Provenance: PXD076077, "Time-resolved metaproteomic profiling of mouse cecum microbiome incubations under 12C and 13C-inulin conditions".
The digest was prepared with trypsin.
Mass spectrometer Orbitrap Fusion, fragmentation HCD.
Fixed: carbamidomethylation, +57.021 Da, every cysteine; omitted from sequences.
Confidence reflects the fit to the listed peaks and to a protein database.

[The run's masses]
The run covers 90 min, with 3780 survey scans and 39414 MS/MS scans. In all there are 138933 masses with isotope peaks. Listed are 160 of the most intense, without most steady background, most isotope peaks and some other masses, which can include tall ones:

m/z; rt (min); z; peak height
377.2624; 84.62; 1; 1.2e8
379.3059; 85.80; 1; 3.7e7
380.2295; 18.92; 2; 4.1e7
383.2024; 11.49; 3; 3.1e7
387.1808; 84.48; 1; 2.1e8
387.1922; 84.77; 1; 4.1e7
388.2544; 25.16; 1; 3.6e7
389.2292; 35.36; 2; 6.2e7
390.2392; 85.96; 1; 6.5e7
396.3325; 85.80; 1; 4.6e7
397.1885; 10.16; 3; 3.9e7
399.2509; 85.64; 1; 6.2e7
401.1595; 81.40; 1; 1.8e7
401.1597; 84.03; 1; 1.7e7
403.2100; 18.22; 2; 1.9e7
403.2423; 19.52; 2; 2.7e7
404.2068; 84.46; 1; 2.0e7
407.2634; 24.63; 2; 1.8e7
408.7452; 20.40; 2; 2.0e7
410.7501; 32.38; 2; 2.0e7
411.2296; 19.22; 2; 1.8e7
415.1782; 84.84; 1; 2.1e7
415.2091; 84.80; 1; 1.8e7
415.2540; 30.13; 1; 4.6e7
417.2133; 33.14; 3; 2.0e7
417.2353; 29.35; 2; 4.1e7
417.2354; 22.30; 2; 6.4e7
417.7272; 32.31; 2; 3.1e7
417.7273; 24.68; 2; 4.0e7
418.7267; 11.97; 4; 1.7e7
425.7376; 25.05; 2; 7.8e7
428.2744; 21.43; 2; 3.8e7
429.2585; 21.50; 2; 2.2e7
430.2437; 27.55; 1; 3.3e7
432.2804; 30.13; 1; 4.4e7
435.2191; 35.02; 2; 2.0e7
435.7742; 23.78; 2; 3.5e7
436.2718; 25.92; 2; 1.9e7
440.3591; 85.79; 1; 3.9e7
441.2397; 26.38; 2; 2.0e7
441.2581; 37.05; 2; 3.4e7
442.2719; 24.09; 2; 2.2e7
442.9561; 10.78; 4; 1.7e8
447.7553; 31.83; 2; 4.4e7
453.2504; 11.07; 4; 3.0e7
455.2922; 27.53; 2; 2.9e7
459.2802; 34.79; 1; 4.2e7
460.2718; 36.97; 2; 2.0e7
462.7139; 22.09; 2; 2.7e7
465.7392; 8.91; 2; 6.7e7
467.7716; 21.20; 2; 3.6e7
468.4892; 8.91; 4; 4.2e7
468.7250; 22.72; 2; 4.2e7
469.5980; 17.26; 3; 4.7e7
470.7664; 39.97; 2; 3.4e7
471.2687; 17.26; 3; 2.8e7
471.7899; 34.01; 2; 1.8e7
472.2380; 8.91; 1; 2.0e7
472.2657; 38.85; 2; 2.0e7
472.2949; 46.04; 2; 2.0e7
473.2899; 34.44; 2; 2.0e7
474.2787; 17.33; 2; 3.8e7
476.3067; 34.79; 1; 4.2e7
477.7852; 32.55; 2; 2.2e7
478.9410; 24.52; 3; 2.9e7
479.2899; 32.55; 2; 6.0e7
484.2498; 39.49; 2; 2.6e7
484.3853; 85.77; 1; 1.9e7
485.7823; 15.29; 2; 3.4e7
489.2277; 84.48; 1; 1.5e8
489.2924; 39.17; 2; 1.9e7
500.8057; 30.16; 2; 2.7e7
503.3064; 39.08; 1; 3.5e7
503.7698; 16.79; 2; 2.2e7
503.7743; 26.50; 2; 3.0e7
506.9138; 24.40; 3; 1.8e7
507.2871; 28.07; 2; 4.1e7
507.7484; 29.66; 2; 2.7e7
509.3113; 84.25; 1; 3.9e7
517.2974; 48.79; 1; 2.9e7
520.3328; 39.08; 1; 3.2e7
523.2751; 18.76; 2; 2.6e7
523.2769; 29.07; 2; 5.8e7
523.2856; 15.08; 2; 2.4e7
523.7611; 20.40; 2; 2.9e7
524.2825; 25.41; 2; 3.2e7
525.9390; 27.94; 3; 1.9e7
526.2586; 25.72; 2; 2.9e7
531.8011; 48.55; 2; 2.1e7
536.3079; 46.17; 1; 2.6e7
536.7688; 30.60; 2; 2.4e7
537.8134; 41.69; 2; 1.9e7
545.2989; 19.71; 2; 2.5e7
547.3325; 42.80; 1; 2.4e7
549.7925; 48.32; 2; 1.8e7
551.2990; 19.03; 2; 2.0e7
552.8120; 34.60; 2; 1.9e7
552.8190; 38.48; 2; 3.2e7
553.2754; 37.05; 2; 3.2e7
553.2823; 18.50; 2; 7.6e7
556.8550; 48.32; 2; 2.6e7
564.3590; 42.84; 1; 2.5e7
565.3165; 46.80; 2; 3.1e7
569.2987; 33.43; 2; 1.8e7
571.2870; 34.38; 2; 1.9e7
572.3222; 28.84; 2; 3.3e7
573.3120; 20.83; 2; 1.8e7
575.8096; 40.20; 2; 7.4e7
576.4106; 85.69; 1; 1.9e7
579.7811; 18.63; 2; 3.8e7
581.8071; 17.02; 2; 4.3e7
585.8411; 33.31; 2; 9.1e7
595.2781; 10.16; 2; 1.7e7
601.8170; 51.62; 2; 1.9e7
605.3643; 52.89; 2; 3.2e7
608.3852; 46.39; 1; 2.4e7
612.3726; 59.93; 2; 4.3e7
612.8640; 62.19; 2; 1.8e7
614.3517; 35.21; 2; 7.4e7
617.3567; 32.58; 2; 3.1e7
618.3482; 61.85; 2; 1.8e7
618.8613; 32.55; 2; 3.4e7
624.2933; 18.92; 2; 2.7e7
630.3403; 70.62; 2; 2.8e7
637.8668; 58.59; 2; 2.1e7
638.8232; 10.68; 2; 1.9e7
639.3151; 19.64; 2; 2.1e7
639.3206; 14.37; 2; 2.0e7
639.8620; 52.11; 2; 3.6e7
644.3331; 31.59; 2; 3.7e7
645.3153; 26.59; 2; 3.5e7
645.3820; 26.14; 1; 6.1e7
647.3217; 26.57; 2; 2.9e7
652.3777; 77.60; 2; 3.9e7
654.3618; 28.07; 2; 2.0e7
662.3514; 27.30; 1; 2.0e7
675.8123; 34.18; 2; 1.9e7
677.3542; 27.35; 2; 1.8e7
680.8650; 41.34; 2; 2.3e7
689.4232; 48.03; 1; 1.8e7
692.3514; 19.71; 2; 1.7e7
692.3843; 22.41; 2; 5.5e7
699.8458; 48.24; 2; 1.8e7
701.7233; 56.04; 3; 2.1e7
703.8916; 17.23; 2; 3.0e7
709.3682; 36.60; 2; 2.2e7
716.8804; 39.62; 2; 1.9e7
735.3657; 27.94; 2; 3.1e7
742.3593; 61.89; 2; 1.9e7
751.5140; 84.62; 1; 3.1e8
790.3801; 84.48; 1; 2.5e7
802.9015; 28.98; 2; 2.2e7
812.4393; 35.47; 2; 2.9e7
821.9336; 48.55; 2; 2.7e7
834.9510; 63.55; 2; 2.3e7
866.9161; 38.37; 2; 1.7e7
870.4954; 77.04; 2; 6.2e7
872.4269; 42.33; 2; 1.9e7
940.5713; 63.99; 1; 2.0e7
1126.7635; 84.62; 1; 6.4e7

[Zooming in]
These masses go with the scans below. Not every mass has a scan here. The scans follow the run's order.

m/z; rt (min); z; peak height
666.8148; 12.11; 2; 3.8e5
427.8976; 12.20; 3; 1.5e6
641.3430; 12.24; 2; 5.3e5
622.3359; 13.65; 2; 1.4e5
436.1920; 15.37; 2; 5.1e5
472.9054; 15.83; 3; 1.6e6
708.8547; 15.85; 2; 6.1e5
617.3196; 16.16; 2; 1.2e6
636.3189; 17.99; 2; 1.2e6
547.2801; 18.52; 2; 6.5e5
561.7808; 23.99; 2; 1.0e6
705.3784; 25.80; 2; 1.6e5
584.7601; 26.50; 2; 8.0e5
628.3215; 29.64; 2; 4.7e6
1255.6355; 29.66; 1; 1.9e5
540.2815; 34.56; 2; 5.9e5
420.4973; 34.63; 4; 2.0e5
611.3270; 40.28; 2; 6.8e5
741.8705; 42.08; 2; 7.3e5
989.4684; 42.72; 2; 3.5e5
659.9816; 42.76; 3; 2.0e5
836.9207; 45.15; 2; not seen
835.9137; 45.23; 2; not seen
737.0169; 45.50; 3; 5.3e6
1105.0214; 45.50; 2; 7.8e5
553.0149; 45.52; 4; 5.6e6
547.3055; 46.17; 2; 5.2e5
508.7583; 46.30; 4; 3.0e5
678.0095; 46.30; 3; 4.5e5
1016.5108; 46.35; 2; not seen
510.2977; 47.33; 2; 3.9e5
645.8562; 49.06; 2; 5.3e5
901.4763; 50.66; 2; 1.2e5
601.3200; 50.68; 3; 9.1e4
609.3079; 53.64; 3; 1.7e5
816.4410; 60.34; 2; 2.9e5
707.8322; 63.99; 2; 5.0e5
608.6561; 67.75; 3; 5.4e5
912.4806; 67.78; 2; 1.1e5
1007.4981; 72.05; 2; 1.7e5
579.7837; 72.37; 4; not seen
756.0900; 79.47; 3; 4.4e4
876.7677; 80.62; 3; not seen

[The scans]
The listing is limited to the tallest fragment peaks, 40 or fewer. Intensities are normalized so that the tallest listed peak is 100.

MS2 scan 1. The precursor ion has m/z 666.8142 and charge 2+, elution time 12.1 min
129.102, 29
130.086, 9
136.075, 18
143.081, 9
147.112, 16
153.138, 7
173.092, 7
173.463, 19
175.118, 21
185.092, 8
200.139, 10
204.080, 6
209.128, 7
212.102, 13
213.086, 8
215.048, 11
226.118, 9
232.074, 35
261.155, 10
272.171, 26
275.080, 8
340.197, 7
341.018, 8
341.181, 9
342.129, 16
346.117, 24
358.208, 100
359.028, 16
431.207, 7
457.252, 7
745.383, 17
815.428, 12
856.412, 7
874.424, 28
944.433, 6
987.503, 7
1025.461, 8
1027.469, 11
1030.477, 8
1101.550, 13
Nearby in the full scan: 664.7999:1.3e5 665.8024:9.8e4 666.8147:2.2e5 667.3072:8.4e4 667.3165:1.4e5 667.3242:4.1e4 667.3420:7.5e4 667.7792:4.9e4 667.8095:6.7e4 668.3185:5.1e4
Leading candidate: ACNIESGSGVPNK (99%)
Identified fragments:
ion	m/z
y1	147.112
y2	261.155
y3	358.208
y8	745.383
y9	874.424
y10	987.503
y11	1101.550
b2	232.074
b3	346.117
y1-18	129.102
y1-17	130.086
y3-18	340.197
y3-17	341.181
y9-18	856.412
a2	204.080
int PN	212.102
int CN	275.080

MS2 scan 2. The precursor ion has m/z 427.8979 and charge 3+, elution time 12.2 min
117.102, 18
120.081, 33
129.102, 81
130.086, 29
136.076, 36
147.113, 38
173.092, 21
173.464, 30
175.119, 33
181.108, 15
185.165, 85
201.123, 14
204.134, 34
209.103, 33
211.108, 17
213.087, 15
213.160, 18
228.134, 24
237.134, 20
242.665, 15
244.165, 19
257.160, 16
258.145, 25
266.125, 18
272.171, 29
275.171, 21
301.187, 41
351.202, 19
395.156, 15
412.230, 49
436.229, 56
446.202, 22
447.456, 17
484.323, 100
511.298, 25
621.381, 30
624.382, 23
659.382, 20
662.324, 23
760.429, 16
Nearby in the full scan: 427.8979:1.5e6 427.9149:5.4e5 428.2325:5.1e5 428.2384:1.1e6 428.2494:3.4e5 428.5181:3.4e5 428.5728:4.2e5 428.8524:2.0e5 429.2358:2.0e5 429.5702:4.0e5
Leading candidate: VQEATELVHQK (99%)
Identified fragments:
ion	m/z
y1	147.113
y2	275.171
y3	412.230
y4	511.298
y5	624.382
b2	228.134
y1-18	129.102
y1-17	130.086
y2-18	257.160
y2-17	258.145
b2-17	211.108
Apparently also in the isolation window: HALNPEHPVLR (3+, m/z 428.24): y1 175.119, b2 209.103, b4 436.229, y4 484.323, y5 621.381, b6 662.324

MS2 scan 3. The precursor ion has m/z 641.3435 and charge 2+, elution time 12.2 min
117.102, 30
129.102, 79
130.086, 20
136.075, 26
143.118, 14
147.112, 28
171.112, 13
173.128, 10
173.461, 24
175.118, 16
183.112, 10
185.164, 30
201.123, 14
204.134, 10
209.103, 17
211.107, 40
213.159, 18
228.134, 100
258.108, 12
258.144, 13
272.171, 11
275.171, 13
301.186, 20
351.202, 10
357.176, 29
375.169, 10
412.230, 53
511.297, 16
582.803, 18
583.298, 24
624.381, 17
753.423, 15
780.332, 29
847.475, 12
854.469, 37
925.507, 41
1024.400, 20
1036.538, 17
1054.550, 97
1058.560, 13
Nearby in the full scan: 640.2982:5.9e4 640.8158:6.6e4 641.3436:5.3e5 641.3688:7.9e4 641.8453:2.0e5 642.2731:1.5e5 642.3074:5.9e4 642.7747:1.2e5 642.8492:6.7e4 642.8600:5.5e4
The same neutral mass as scan 2, at another charge and at about the same time. Recurring here: that scan's b2, y1, y2, y3, y4 and y5.
Leading candidate: VQEATELVHQK (99%)
Identified fragments:
ion	m/z
y1	147.112
y2	275.171
y3	412.230
y4	511.297
y5	624.381
y6	753.423
y7	854.469
y8	925.507
y9	1054.550
b2	228.134
b3	357.176
y1-18	129.102
y1-17	130.086
y2-17	258.144
y9-18	1036.538
y10-18^2	582.803
y10-17^2	583.298
b2-17	211.107
int LV-28	185.164
int LV	213.159
int QE	258.108

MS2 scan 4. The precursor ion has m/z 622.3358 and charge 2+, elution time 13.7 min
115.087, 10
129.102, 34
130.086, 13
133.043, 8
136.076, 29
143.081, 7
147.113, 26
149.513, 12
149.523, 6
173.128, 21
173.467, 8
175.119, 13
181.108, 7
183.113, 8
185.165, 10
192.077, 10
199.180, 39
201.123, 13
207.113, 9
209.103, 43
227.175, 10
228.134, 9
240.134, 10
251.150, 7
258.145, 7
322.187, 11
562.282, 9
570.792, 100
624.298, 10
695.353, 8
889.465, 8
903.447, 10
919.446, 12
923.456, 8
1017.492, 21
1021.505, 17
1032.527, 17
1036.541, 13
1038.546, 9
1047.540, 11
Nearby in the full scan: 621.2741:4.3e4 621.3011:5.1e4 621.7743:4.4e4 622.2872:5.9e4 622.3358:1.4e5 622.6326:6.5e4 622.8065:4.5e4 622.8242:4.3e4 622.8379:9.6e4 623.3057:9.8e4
Leading candidate: IINGQQDLNTK (90%)
Identified fragments:
ion	m/z
y1	147.113
y8	903.447
y9	1017.492
b2	227.175
y1-18	129.102
y1-17	130.086
a2	199.180

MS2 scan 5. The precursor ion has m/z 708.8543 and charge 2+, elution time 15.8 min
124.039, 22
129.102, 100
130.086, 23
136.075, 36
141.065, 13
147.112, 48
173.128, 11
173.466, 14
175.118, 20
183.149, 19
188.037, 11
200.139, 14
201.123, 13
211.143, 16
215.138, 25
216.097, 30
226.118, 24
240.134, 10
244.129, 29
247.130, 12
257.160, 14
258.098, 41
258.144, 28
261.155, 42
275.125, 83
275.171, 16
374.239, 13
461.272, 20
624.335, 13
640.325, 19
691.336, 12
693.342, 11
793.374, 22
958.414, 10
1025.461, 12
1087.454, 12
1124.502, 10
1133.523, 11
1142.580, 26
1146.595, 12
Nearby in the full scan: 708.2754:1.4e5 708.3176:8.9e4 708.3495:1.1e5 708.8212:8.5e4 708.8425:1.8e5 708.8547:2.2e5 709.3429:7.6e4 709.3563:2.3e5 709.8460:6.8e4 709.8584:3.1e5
Leading candidate: HHGNYALYSLNK (99%)
Identified fragments:
ion	m/z
y1	147.112
y2	261.155
y3	374.239
y4	461.272
y5	624.335
y10	1142.580
y11^2	640.325
b2	275.125
b7	793.374
y1-18	129.102
y1-17	130.086
y2-17	244.129
b9-18	1025.461
a2	247.130
int SL-28	173.128
int SL	201.123
immonium Y	136.075

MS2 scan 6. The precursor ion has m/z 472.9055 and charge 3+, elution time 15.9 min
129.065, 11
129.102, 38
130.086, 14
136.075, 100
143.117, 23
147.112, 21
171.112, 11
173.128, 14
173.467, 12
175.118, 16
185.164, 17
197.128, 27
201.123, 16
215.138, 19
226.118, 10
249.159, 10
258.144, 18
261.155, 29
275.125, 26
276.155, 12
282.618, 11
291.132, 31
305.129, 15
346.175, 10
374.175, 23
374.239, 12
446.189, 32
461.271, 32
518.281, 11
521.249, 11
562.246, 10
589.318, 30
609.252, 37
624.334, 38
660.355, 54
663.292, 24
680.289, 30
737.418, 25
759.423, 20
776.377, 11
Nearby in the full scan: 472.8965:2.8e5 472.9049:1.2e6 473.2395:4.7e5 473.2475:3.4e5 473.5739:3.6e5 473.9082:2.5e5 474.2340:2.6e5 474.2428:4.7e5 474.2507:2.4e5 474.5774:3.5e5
Same neutral mass as scan 5, in a different charge state and at about the same time. The peaks in common include scan 5's b2, y1, y2, y3, y4 and y5.
Leading candidate: HHGNYALYSLNK (99%)
Identified fragments:
ion	m/z
y1	147.112
y2	261.155
y3	374.239
y4	461.271
y5	624.334
y6	737.418
b2	275.125
b4	446.189
b5	609.252
b5^2	305.129
b6	680.289
y1-18	129.102
y1-17	130.086
int SL-28	173.128
int SL	201.123
immonium Y	136.075

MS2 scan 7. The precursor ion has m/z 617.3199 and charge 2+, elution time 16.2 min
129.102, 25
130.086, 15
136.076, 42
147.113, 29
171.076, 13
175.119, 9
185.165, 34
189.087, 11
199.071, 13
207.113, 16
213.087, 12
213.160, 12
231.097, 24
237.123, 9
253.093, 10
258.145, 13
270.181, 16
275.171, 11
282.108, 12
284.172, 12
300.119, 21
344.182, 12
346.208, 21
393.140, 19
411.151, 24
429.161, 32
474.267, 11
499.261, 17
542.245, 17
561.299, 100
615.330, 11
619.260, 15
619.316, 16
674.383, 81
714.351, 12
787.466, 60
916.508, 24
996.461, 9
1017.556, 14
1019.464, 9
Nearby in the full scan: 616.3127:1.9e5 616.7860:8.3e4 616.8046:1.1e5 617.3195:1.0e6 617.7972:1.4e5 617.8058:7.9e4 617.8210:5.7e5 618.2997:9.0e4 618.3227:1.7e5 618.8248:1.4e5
Leading candidate: ESTELISQAQK (99%)
Identified fragments:
ion	m/z
y1	147.113
y2	275.171
y3	346.208
y4	474.267
y5	561.299
y6	674.383
y7	787.466
y8	916.508
y9	1017.556
y1-18	129.102
y1-17	130.086
y2-17	258.145
b2-18	199.071
b3-18	300.119
b4-18	429.161
b5-18	542.245
a2	189.087
int TE-18	213.087
int TE	231.097
int TEL	344.182

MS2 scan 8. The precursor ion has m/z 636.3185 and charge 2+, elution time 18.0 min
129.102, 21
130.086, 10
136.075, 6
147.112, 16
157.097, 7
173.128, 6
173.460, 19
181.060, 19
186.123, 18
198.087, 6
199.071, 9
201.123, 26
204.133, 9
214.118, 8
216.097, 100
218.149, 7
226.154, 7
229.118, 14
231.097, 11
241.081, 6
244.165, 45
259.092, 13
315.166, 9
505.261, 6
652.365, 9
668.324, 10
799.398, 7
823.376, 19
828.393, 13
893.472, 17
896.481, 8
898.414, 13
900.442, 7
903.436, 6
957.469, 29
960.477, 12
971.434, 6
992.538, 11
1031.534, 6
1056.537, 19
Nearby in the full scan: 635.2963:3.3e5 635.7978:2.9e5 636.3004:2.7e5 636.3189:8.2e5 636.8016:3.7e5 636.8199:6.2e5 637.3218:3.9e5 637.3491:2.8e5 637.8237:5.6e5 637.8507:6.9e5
Leading candidate: SQVGTM(ox)YGTLAK (99%)
Identified fragments:
ion	m/z
y1	147.112
y2	218.149
y6	652.365
y7	799.398
y8	900.442
y9	957.469
y10	1056.537
b2	216.097
b3	315.166
y1-18	129.102
y1-17	130.086
y2-17	201.123
y9-64	893.472
y10-64	992.538
b2-18	198.087
b2-17	199.071
int VG	157.097
immonium Y	136.075

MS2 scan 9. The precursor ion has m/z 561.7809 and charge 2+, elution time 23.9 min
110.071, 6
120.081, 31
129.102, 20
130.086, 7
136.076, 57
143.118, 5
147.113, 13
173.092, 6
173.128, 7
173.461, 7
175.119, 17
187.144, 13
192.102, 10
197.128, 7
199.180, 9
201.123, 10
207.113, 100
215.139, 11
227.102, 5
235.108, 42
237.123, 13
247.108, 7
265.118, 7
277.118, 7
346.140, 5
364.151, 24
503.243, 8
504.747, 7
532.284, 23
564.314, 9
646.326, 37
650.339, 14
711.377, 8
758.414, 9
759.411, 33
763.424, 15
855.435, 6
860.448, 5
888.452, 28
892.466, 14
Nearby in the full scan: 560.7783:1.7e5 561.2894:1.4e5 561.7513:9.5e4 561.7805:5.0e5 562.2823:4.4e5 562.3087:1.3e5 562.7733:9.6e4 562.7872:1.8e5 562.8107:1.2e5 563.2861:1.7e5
Leading candidate: SFELNGSNVR (99%)
Identified fragments:
ion	m/z
y1	175.119
y5	532.284
y6	646.326
y7	759.411
y8	888.452
b2	235.108
b3	364.151
b3-18	346.140
a2	207.113
int FE	277.118
immonium F	120.081

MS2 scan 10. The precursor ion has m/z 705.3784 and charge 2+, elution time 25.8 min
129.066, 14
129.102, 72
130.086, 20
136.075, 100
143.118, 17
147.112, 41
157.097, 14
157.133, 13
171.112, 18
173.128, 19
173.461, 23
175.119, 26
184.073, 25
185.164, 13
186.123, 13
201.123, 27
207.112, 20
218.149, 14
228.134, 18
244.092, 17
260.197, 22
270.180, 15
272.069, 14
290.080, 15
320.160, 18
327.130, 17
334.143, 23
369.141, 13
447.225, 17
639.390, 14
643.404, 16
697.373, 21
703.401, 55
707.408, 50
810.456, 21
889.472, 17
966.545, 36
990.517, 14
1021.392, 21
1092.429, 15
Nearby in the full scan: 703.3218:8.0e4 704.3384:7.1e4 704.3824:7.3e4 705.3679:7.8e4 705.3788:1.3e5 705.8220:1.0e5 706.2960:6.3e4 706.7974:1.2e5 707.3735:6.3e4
Leading candidate: DQTVGVIGTGHIGR (90%)
Identified fragments:
ion	m/z
y1	175.119
y7	697.373
y8	810.456
y10	966.545
b2	244.092
b3-18	327.130

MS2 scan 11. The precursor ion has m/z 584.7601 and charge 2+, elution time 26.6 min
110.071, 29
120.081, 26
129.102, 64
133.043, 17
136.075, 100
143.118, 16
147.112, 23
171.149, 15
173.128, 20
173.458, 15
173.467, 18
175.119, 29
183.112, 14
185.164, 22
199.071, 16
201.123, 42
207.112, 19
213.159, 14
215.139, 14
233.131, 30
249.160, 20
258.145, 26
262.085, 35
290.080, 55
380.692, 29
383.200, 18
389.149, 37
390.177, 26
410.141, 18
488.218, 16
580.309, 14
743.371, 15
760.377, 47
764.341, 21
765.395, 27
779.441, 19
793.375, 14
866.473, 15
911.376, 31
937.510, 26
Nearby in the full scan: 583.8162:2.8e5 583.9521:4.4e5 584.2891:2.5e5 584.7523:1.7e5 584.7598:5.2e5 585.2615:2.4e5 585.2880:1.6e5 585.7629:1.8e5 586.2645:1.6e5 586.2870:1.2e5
Leading candidate: SGIM(ox)CTIHAY (55%)
Identified fragments:
ion	m/z
y3	390.177
y6	764.341
y7	911.376
b3	258.145
immonium H	110.071
immonium C(cam)	133.043
immonium Y	136.075

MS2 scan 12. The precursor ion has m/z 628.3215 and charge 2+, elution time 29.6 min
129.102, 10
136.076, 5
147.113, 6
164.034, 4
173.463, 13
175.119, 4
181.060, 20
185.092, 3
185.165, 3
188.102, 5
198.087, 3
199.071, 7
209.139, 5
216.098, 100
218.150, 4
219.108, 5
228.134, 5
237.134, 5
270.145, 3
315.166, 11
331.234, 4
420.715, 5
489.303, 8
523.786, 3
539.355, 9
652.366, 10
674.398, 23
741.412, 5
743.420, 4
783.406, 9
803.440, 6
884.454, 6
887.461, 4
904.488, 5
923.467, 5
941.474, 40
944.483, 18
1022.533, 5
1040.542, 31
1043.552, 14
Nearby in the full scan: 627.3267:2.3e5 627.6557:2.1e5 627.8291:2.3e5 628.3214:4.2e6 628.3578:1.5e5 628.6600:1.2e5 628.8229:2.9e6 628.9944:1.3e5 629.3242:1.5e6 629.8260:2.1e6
Against scan 8, this peptide measures about 15.99 Da lighter. The peaks in common include that scan's b2, b3, y1, y2 and y6. Shifted by that mass: that scan's y7 to 783.406, y8 to 884.454, y9 to 941.474, y10 to 1040.542.
Leading candidate: SQVGTMYGTLAK (99%)
Identified fragments:
ion	m/z
y1	147.113
y2	218.150
y3	331.234
y5	489.303
y6	652.366
y7	783.406
y8	884.454
y9	941.474
y10	1040.542
b2	216.098
b3	315.166
y1-18	129.102
y9-18	923.467
y10-18	1022.533
b2-18	198.087
b2-17	199.071
a2	188.102
int QV	228.134
immonium Y	136.076

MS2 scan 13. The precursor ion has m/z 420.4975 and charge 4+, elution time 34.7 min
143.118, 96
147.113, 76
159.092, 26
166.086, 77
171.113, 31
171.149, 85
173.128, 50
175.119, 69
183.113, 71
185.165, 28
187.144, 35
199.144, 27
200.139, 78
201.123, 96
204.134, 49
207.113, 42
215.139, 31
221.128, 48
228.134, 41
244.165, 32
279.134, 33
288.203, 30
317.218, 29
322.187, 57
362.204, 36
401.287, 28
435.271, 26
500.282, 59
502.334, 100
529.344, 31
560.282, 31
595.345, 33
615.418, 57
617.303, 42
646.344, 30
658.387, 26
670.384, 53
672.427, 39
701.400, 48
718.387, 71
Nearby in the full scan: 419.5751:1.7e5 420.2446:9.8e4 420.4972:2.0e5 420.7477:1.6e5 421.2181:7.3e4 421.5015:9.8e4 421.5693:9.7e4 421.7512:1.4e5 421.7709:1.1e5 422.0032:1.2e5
Leading candidate: INISIHTAKPGMVIGK (90%)
Identified fragments:
ion	m/z
y1	147.113
y2	204.134
y3	317.218
y7	701.400
b2	228.134
a2	200.139

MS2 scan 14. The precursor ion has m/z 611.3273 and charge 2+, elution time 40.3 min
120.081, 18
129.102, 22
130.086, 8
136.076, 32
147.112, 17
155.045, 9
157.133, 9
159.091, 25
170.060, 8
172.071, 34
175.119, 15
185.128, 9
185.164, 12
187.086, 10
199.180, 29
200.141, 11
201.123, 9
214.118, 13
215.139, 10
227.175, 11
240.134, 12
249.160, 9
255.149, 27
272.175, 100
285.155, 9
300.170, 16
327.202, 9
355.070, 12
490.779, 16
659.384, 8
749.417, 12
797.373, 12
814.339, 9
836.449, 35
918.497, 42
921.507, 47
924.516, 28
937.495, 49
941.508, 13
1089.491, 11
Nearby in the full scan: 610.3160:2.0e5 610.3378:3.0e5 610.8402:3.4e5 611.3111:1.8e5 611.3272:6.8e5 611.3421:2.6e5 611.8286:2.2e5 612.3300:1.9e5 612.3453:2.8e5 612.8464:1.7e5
Leading candidate: GNITSFNEVIK (99%)
Identified fragments:
ion	m/z
y1	147.112
y6	749.417
y7	836.449
y8	937.495
b2	172.071
b3	285.155
y1-18	129.102
y1-17	130.086
b2-17	155.045
immonium F	120.081

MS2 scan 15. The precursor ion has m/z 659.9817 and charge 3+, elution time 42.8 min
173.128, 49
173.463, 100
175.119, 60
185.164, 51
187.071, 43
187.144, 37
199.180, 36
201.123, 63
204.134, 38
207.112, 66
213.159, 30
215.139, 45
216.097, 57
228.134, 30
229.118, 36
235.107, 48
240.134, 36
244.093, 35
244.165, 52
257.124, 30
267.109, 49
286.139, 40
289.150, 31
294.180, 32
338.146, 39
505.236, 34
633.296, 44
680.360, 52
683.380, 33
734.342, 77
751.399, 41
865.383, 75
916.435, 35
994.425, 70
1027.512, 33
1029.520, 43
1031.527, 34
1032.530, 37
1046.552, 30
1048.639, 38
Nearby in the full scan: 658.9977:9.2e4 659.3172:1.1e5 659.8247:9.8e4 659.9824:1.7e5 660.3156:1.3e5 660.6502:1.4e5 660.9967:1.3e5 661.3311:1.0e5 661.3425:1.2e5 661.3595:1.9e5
Leading candidate: AANAGGVATSALEMTQNSER (85%)
Identified fragments:
ion	m/z
y1	175.119
y4	505.236
y5	633.296
y6	734.342
y7	865.383
y8	994.425
b3	257.124
int GVA	228.134

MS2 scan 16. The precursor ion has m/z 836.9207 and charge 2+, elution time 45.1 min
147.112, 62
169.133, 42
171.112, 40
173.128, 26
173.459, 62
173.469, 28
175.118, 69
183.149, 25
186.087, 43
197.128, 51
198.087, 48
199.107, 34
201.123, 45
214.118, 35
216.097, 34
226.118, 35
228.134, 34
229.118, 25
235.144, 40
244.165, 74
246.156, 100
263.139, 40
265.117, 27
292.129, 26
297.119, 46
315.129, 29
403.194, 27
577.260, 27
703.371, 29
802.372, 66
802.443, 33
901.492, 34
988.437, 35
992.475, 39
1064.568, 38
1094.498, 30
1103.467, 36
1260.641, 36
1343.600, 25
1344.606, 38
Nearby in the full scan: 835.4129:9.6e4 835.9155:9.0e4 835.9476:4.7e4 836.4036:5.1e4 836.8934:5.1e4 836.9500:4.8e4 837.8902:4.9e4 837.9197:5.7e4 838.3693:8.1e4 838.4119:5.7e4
Leading candidate: EGQYQYVVASDLAAR picked at isotope +3 (99%)
Identified fragments:
ion	m/z
y1	175.118
y2	246.156
y7	703.371
y8	802.443
y10	1064.568
b3	315.129
b3-18	297.119

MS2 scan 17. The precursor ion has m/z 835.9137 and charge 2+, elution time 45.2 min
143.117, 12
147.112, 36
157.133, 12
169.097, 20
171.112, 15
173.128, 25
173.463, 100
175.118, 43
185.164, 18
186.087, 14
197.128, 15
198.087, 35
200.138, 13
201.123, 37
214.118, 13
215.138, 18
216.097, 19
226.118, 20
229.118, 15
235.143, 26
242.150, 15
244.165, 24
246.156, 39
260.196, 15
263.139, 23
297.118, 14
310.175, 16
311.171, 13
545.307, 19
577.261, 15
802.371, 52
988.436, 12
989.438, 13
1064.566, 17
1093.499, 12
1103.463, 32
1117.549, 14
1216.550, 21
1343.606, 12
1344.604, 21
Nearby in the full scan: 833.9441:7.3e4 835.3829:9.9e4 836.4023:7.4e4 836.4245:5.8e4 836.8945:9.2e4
Leading candidate: EGQYQYVVASDLAAR picked at isotope +1 (45%); else RGIAGSSSSTMSNFLR (15%)
Another sequence also explains some of the peaks.
Identified fragments (first sequence):
ion	m/z
y1	175.118
y2	246.156
y5	545.307
y10	1064.566
b3-18	297.118

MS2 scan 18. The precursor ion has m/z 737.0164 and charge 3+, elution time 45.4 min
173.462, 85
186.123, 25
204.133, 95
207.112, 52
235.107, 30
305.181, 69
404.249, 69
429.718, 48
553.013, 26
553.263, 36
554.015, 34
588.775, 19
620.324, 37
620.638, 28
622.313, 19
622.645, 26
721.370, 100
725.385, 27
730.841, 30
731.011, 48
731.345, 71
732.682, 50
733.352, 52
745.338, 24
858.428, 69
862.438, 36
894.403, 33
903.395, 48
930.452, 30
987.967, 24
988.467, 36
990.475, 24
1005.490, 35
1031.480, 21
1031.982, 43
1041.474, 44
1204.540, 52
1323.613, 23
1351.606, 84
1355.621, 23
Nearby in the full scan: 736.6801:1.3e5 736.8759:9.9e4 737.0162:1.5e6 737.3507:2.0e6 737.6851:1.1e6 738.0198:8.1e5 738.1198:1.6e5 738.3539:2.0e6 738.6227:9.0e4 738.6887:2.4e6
Leading candidate: FSDYRPQFYFHTTDVTGK (99%)
Identified fragments:
ion	m/z
y2	204.133
y3	305.181
y4	404.249
y6	620.324
y7	721.370
y8	858.428
y8^2	429.718
y9	1005.490
y15^2	930.452
y15^3	620.638
y16^2	987.967
y17^2	1031.480
b2	235.107
b7	894.403
b8	1041.474
b9	1204.540
b10	1351.606
b14^2	903.395
y2-18	186.123
y9-17	988.467
a2	207.112
a10	1323.613
prec-18^3	731.011
prec-17^3	731.345
y17^2 13C	1031.982

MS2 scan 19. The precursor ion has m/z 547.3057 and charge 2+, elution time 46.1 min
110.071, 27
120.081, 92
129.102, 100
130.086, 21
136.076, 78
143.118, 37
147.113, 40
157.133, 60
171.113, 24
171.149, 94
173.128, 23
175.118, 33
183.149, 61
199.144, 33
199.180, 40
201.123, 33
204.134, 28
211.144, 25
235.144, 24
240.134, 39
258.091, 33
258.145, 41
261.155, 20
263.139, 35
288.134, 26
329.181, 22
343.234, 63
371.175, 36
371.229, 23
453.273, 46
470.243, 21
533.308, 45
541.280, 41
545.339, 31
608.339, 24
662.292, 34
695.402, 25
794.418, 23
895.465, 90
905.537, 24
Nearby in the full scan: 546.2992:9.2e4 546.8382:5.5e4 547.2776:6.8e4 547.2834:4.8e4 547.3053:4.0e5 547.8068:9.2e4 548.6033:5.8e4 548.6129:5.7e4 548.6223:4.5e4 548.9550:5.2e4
Leading candidate: VVTWNFVTK (99%)
Identified fragments:
ion	m/z
y1	147.113
y5	608.339
y6	794.418
y7	895.465
b2	199.144
y1-18	129.102
y1-17	130.086
a2	171.149
immonium F	120.081

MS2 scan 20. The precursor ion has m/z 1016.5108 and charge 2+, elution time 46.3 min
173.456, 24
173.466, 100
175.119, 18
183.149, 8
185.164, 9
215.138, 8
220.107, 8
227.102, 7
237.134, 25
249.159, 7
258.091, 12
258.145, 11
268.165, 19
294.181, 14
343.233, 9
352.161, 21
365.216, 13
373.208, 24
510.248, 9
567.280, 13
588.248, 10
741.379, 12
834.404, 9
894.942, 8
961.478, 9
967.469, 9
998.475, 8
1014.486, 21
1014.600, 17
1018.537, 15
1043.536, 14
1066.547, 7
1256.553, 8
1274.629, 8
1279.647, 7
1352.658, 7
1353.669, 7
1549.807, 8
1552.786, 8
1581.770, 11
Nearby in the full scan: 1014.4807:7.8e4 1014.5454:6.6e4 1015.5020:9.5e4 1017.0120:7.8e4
Leading candidate: VHDVSNTHVSYLISDAFK (99%)
Identified fragments:
ion	m/z
y2	294.181
y3	365.216
y5	567.280
y9	1043.536
y11	1279.647
y14	1581.770
b2	237.134
b3	352.161
b12	1352.658
b14	1552.786
b15^2	834.404
b12 13C	1353.669

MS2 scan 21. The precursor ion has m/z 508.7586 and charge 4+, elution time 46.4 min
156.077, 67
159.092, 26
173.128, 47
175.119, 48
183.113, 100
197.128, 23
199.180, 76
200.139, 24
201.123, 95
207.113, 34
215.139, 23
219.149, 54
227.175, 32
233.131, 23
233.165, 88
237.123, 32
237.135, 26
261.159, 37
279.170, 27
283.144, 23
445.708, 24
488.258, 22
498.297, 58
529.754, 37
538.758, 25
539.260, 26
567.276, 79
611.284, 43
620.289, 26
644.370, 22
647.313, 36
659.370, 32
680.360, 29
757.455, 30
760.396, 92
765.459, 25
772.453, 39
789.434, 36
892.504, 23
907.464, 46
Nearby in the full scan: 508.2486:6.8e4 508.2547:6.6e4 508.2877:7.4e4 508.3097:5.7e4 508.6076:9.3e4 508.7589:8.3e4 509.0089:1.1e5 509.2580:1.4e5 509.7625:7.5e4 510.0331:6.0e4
Leading candidate: VHDVSNTHVSYLISDAFK (90%)
Identified fragments:
ion	m/z
y3^2	183.113
y5	567.276
y6	680.360
b2	237.135
b8^2	445.708
b10^2	538.758
b11^2	620.289
b10-18^2	529.754
b11-18^2	611.284
b10^2 13C	539.260

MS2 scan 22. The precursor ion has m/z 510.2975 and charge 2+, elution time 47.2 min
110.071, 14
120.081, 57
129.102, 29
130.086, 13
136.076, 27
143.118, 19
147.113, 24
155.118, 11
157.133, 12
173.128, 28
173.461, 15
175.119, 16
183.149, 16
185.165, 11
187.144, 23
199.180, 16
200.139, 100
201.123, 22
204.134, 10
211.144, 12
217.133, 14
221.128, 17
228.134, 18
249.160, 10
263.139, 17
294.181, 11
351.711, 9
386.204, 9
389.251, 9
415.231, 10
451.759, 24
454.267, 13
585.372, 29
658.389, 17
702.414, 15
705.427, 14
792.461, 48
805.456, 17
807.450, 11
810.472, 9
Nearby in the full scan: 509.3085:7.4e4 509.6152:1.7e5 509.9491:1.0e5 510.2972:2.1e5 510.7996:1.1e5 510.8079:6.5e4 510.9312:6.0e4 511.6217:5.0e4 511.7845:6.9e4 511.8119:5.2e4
Leading candidate: TVGLFLQGGK (40%)
Identified fragments:
ion	m/z
y1	147.113
y2	204.134
b2	201.123
y1-18	129.102
y1-17	130.086
a2	173.128
immonium F	120.081

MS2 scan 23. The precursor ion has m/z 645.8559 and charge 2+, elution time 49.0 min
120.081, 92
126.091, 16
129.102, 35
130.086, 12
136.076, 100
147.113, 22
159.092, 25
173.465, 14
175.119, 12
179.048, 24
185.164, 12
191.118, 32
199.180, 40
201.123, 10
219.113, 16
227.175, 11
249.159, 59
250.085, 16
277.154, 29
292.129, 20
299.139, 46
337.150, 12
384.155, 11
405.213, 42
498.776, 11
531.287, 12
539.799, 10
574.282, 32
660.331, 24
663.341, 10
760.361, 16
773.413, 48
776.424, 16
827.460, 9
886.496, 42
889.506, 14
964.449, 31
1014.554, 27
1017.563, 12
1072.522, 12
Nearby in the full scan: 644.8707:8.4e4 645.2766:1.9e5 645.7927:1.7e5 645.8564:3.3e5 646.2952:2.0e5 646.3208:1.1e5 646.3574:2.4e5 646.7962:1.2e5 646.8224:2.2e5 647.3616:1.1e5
Leading candidate: IYQIIEEINR (99%)
Identified fragments:
ion	m/z
y1	175.119
y4	531.287
y5	660.331
y6	773.413
y7	886.496
y8	1014.554
b2	277.154
b3	405.213
y8-18^2	498.776
a2	249.159
immonium Y	136.076

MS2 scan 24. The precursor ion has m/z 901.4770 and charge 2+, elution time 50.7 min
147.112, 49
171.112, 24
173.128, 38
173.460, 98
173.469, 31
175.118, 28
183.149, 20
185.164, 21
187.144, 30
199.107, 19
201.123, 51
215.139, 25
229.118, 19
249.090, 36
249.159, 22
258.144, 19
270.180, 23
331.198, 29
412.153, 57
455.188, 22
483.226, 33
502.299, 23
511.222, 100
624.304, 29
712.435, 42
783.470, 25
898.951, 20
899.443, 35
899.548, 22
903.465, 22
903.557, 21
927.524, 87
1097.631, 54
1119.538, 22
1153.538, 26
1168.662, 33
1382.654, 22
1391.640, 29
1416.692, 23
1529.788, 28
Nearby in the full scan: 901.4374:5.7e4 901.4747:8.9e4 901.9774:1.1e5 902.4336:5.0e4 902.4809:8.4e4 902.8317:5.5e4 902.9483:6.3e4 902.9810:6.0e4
Leading candidate: GVFSNEAGLGSAPIAAAAAK (90%)
Identified fragments:
ion	m/z
y1	147.112
y6	502.299
y8	712.435
y9	783.470
y11	927.524
y13	1097.631
y14	1168.662
y2-17	201.123
int LGS	258.144

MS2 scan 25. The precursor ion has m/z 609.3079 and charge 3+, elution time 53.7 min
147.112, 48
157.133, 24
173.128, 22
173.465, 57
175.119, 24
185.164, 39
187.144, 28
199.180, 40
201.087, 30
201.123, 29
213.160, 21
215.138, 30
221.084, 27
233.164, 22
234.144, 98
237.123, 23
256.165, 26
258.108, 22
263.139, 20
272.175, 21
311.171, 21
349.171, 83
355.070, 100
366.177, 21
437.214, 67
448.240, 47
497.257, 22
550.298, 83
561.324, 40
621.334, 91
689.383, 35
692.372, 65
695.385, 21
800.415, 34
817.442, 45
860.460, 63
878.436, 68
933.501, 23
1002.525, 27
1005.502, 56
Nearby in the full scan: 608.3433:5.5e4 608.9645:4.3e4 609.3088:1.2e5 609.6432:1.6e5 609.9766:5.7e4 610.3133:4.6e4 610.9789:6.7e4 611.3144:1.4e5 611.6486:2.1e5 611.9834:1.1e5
Leading candidate: HDLAIAAEGMQQLVDSK (50%); else HDLALAAEGMQQLVDSK (50%)
The sequence fits with Ile and with Leu.
Identified fragments (first sequence):
ion	m/z
y1	147.112
y2	234.144
y3	349.171
y4	448.240
y5	561.324
y6	689.383
y7	817.442
y9	1005.502
b3	366.177
b4	437.214
b5	550.298
b6	621.334
b6^2	311.171
b7	692.372
b9	878.436
y7-17	800.415
int LV-28	185.164
int AE	201.087
int LV	213.160
int AIA	256.165
int AEG	258.108

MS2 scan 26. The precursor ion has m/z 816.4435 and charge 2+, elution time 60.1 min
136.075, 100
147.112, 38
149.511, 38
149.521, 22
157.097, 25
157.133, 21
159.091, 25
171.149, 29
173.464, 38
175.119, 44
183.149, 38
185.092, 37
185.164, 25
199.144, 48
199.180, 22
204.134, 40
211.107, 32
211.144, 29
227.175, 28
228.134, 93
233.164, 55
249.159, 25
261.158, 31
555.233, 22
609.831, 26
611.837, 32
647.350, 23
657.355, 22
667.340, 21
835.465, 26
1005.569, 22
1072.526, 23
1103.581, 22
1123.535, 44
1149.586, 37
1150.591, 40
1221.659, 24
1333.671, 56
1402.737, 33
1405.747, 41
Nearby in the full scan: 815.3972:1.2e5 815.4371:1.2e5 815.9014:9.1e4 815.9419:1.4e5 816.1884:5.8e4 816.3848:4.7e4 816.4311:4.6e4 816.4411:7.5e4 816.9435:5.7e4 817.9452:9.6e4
Leading candidate: VVVPLYDNVSQELR picked at isotope +1 (65%)
Identified fragments:
ion	m/z
y1	175.119
y9	1123.535
y11	1333.671
y11^2	667.340
b2	199.144
a2	171.149
immonium Y	136.075

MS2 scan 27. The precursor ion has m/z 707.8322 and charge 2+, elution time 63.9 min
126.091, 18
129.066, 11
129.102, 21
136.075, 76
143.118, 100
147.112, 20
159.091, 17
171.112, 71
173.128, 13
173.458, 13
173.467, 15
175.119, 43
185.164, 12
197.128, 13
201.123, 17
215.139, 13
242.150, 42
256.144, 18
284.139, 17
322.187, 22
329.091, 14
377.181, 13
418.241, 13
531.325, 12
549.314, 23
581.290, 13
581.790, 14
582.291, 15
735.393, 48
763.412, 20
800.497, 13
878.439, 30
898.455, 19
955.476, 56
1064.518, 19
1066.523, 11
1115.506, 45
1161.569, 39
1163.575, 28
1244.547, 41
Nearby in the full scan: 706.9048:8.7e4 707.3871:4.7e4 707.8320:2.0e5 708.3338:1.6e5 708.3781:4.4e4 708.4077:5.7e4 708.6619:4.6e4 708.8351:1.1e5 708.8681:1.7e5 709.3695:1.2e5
Leading candidate: AVECGYWNLFR (99%)
Identified fragments:
ion	m/z
y1	175.119
y2	322.187
y4	549.314
y5	735.393
y6	898.455
y7	955.476
y8	1115.506
y9	1244.547
b2	171.112
y3-17	418.241
a2	143.118
immonium Y	136.075
immonium W	159.091

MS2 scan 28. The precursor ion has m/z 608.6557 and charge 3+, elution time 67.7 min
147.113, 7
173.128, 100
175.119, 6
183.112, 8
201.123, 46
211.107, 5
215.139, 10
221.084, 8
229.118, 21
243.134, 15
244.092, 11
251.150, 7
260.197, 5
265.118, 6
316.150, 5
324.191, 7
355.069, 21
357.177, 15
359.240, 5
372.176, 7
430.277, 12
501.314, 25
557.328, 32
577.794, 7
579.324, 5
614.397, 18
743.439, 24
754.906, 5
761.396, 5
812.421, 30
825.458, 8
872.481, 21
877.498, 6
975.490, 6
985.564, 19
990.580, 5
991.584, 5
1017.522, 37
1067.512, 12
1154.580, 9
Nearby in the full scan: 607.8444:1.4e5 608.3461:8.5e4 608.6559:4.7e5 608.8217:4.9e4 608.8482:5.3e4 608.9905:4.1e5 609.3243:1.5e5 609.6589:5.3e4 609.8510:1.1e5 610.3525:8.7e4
Leading candidate: SLDQLLHPTFEPDALK (90%)
Identified fragments:
ion	m/z
y1	147.113
y2	260.197
y9	1017.522
y10	1154.580
y10^2	577.794
y13^2	754.906
y14^2	812.421
b2	201.123
b3	316.150
b2-18	183.112
a2	173.128
int LD	229.118
int DQ	244.092
int LH	251.150
int LDQ	357.177

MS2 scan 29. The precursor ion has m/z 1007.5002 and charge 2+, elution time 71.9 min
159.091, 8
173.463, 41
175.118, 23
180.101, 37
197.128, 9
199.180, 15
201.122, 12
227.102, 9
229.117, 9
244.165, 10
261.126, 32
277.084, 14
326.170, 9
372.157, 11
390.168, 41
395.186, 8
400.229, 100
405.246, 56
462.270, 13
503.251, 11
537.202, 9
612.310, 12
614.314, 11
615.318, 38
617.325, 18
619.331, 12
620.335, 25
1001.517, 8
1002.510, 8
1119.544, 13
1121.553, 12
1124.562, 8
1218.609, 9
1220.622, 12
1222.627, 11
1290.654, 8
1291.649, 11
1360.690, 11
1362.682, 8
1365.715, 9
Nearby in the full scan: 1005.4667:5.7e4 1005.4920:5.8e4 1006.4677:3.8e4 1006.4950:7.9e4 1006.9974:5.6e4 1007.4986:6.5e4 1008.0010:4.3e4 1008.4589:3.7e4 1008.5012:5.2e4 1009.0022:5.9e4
Leading candidate: unassigned

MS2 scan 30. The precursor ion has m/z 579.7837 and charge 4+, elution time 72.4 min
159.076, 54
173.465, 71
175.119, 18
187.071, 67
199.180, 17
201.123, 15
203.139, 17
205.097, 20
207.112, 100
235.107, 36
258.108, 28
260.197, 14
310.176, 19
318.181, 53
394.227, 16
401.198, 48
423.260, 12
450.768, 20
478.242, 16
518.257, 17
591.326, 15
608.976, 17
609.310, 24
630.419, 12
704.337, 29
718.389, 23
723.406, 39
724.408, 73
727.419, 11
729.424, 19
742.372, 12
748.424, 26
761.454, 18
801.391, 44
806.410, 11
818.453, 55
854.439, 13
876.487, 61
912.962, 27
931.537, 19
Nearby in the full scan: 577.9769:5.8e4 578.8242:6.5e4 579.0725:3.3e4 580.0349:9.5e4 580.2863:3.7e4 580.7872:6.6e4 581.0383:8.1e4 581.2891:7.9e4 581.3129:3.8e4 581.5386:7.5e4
Leading candidate: YADAAPMLHEMADLHNILYK (90%)
Identified fragments:
ion	m/z
y2	310.176
y3	423.260
y6^2	394.227
y7^2	450.768
y12^2	742.372
y15^2	912.962
y15^3	608.976
b2	235.107
a2	207.112
int ADA	258.108
y15^3 13C	609.310

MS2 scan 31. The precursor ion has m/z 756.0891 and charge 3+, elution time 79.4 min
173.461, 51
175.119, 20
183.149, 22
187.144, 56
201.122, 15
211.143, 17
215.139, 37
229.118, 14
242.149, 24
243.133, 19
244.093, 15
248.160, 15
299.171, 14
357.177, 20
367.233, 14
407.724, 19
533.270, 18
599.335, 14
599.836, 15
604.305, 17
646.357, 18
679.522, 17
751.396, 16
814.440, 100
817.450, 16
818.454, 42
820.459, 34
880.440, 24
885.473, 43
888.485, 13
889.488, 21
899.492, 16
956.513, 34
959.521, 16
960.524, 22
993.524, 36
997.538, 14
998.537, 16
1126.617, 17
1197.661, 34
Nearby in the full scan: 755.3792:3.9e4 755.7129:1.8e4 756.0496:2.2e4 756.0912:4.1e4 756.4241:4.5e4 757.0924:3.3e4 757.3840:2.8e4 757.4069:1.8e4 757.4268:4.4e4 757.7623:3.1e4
Leading candidate: LGGFSAIGPVLQGLAAPINDLSR (90%)
Identified fragments:
ion	m/z
y1	175.119
y5	604.305
y7	814.440
y7^2	407.724
y8	885.473
y9	956.513
y11	1126.617
b6	533.270
b7	646.357
b10	899.492
b13	1197.661
int AIG	242.149
int LQG	299.171
int IGPV	367.233

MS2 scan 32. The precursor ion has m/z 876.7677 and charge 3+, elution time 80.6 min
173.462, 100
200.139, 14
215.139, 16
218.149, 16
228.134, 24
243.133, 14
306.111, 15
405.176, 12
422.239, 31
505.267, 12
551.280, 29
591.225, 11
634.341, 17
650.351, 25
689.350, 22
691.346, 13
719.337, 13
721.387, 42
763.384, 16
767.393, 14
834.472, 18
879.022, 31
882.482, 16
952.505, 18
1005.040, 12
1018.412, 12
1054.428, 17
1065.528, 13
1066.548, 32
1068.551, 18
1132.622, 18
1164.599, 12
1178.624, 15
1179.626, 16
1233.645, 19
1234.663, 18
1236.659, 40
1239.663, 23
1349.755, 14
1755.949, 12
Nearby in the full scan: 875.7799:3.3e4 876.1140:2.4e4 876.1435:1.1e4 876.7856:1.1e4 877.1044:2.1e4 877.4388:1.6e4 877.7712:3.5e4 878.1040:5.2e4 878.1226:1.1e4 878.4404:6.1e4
Leading candidate: ASM(ox)PGMMDTILNLGLTDISVEGFAK picked at isotope +1 (80%); else ASMPGM(ox)MDTILNLGLTDISVEGFAK picked at isotope +1 (5%)
Positional isomers that this scan does not fully resolve.
Identified fragments (first sequence):
ion	m/z
y2	218.149
y4	422.239
y5	551.280
y6	650.351
y10	1066.548
y11	1179.626
y12	1236.659
b3	306.111
b6	591.225
y2-18	200.139
int EGFA	405.176

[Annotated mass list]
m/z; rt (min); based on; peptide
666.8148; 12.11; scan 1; ACNIESGSGVPNK
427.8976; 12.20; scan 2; VQEATELVHQK
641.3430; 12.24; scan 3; VQEATELVHQK
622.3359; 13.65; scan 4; IINGQQDLNTK
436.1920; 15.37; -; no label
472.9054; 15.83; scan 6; HHGNYALYSLNK
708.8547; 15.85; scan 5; HHGNYALYSLNK
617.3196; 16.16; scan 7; ESTELISQAQK
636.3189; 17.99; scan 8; SQVGTM(ox)YGTLAK
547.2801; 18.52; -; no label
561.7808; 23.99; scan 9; SFELNGSNVR
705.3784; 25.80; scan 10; DQTVGVIGTGHIGR
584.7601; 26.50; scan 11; SGIM(ox)CTIHAY (uncertain)
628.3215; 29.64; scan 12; SQVGTMYGTLAK
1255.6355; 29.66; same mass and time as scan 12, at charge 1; SQVGTMYGTLAK
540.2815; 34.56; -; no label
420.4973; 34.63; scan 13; INISIHTAKPGMVIGK
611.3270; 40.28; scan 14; GNITSFNEVIK
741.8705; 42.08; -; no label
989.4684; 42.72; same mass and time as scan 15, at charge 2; AANAGGVATSALEMTQNSER
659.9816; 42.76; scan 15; AANAGGVATSALEMTQNSER
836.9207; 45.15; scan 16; EGQYQYVVASDLAAR picked at isotope +3
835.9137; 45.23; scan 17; EGQYQYVVASDLAAR picked at isotope +1 (only a guess)
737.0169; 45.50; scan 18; FSDYRPQFYFHTTDVTGK
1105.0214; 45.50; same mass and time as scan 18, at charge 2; FSDYRPQFYFHTTDVTGK
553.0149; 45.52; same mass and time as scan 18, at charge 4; FSDYRPQFYFHTTDVTGK
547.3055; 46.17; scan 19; VVTWNFVTK
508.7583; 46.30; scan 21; VHDVSNTHVSYLISDAFK
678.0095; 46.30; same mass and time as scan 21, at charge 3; VHDVSNTHVSYLISDAFK
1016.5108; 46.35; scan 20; VHDVSNTHVSYLISDAFK
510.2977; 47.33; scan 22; TVGLFLQGGK (only a guess)
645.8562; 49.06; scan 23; IYQIIEEINR
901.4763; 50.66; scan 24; GVFSNEAGLGSAPIAAAAAK
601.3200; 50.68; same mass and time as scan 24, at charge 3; GVFSNEAGLGSAPIAAAAAK
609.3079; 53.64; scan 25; HDLAIAAEGMQQLVDSK (I or L uncertain)
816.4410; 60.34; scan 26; VVVPLYDNVSQELR picked at isotope +1 (uncertain)
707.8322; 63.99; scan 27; AVECGYWNLFR
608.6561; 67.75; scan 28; SLDQLLHPTFEPDALK
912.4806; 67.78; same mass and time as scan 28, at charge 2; SLDQLLHPTFEPDALK
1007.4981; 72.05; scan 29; no label
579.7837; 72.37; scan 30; YADAAPMLHEMADLHNILYK
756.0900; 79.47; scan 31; LGGFSAIGPVLQGLAAPINDLSR
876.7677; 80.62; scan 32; ASM(ox)PGMMDTILNLGLTDISVEGFAK picked at isotope +1 (site uncertain)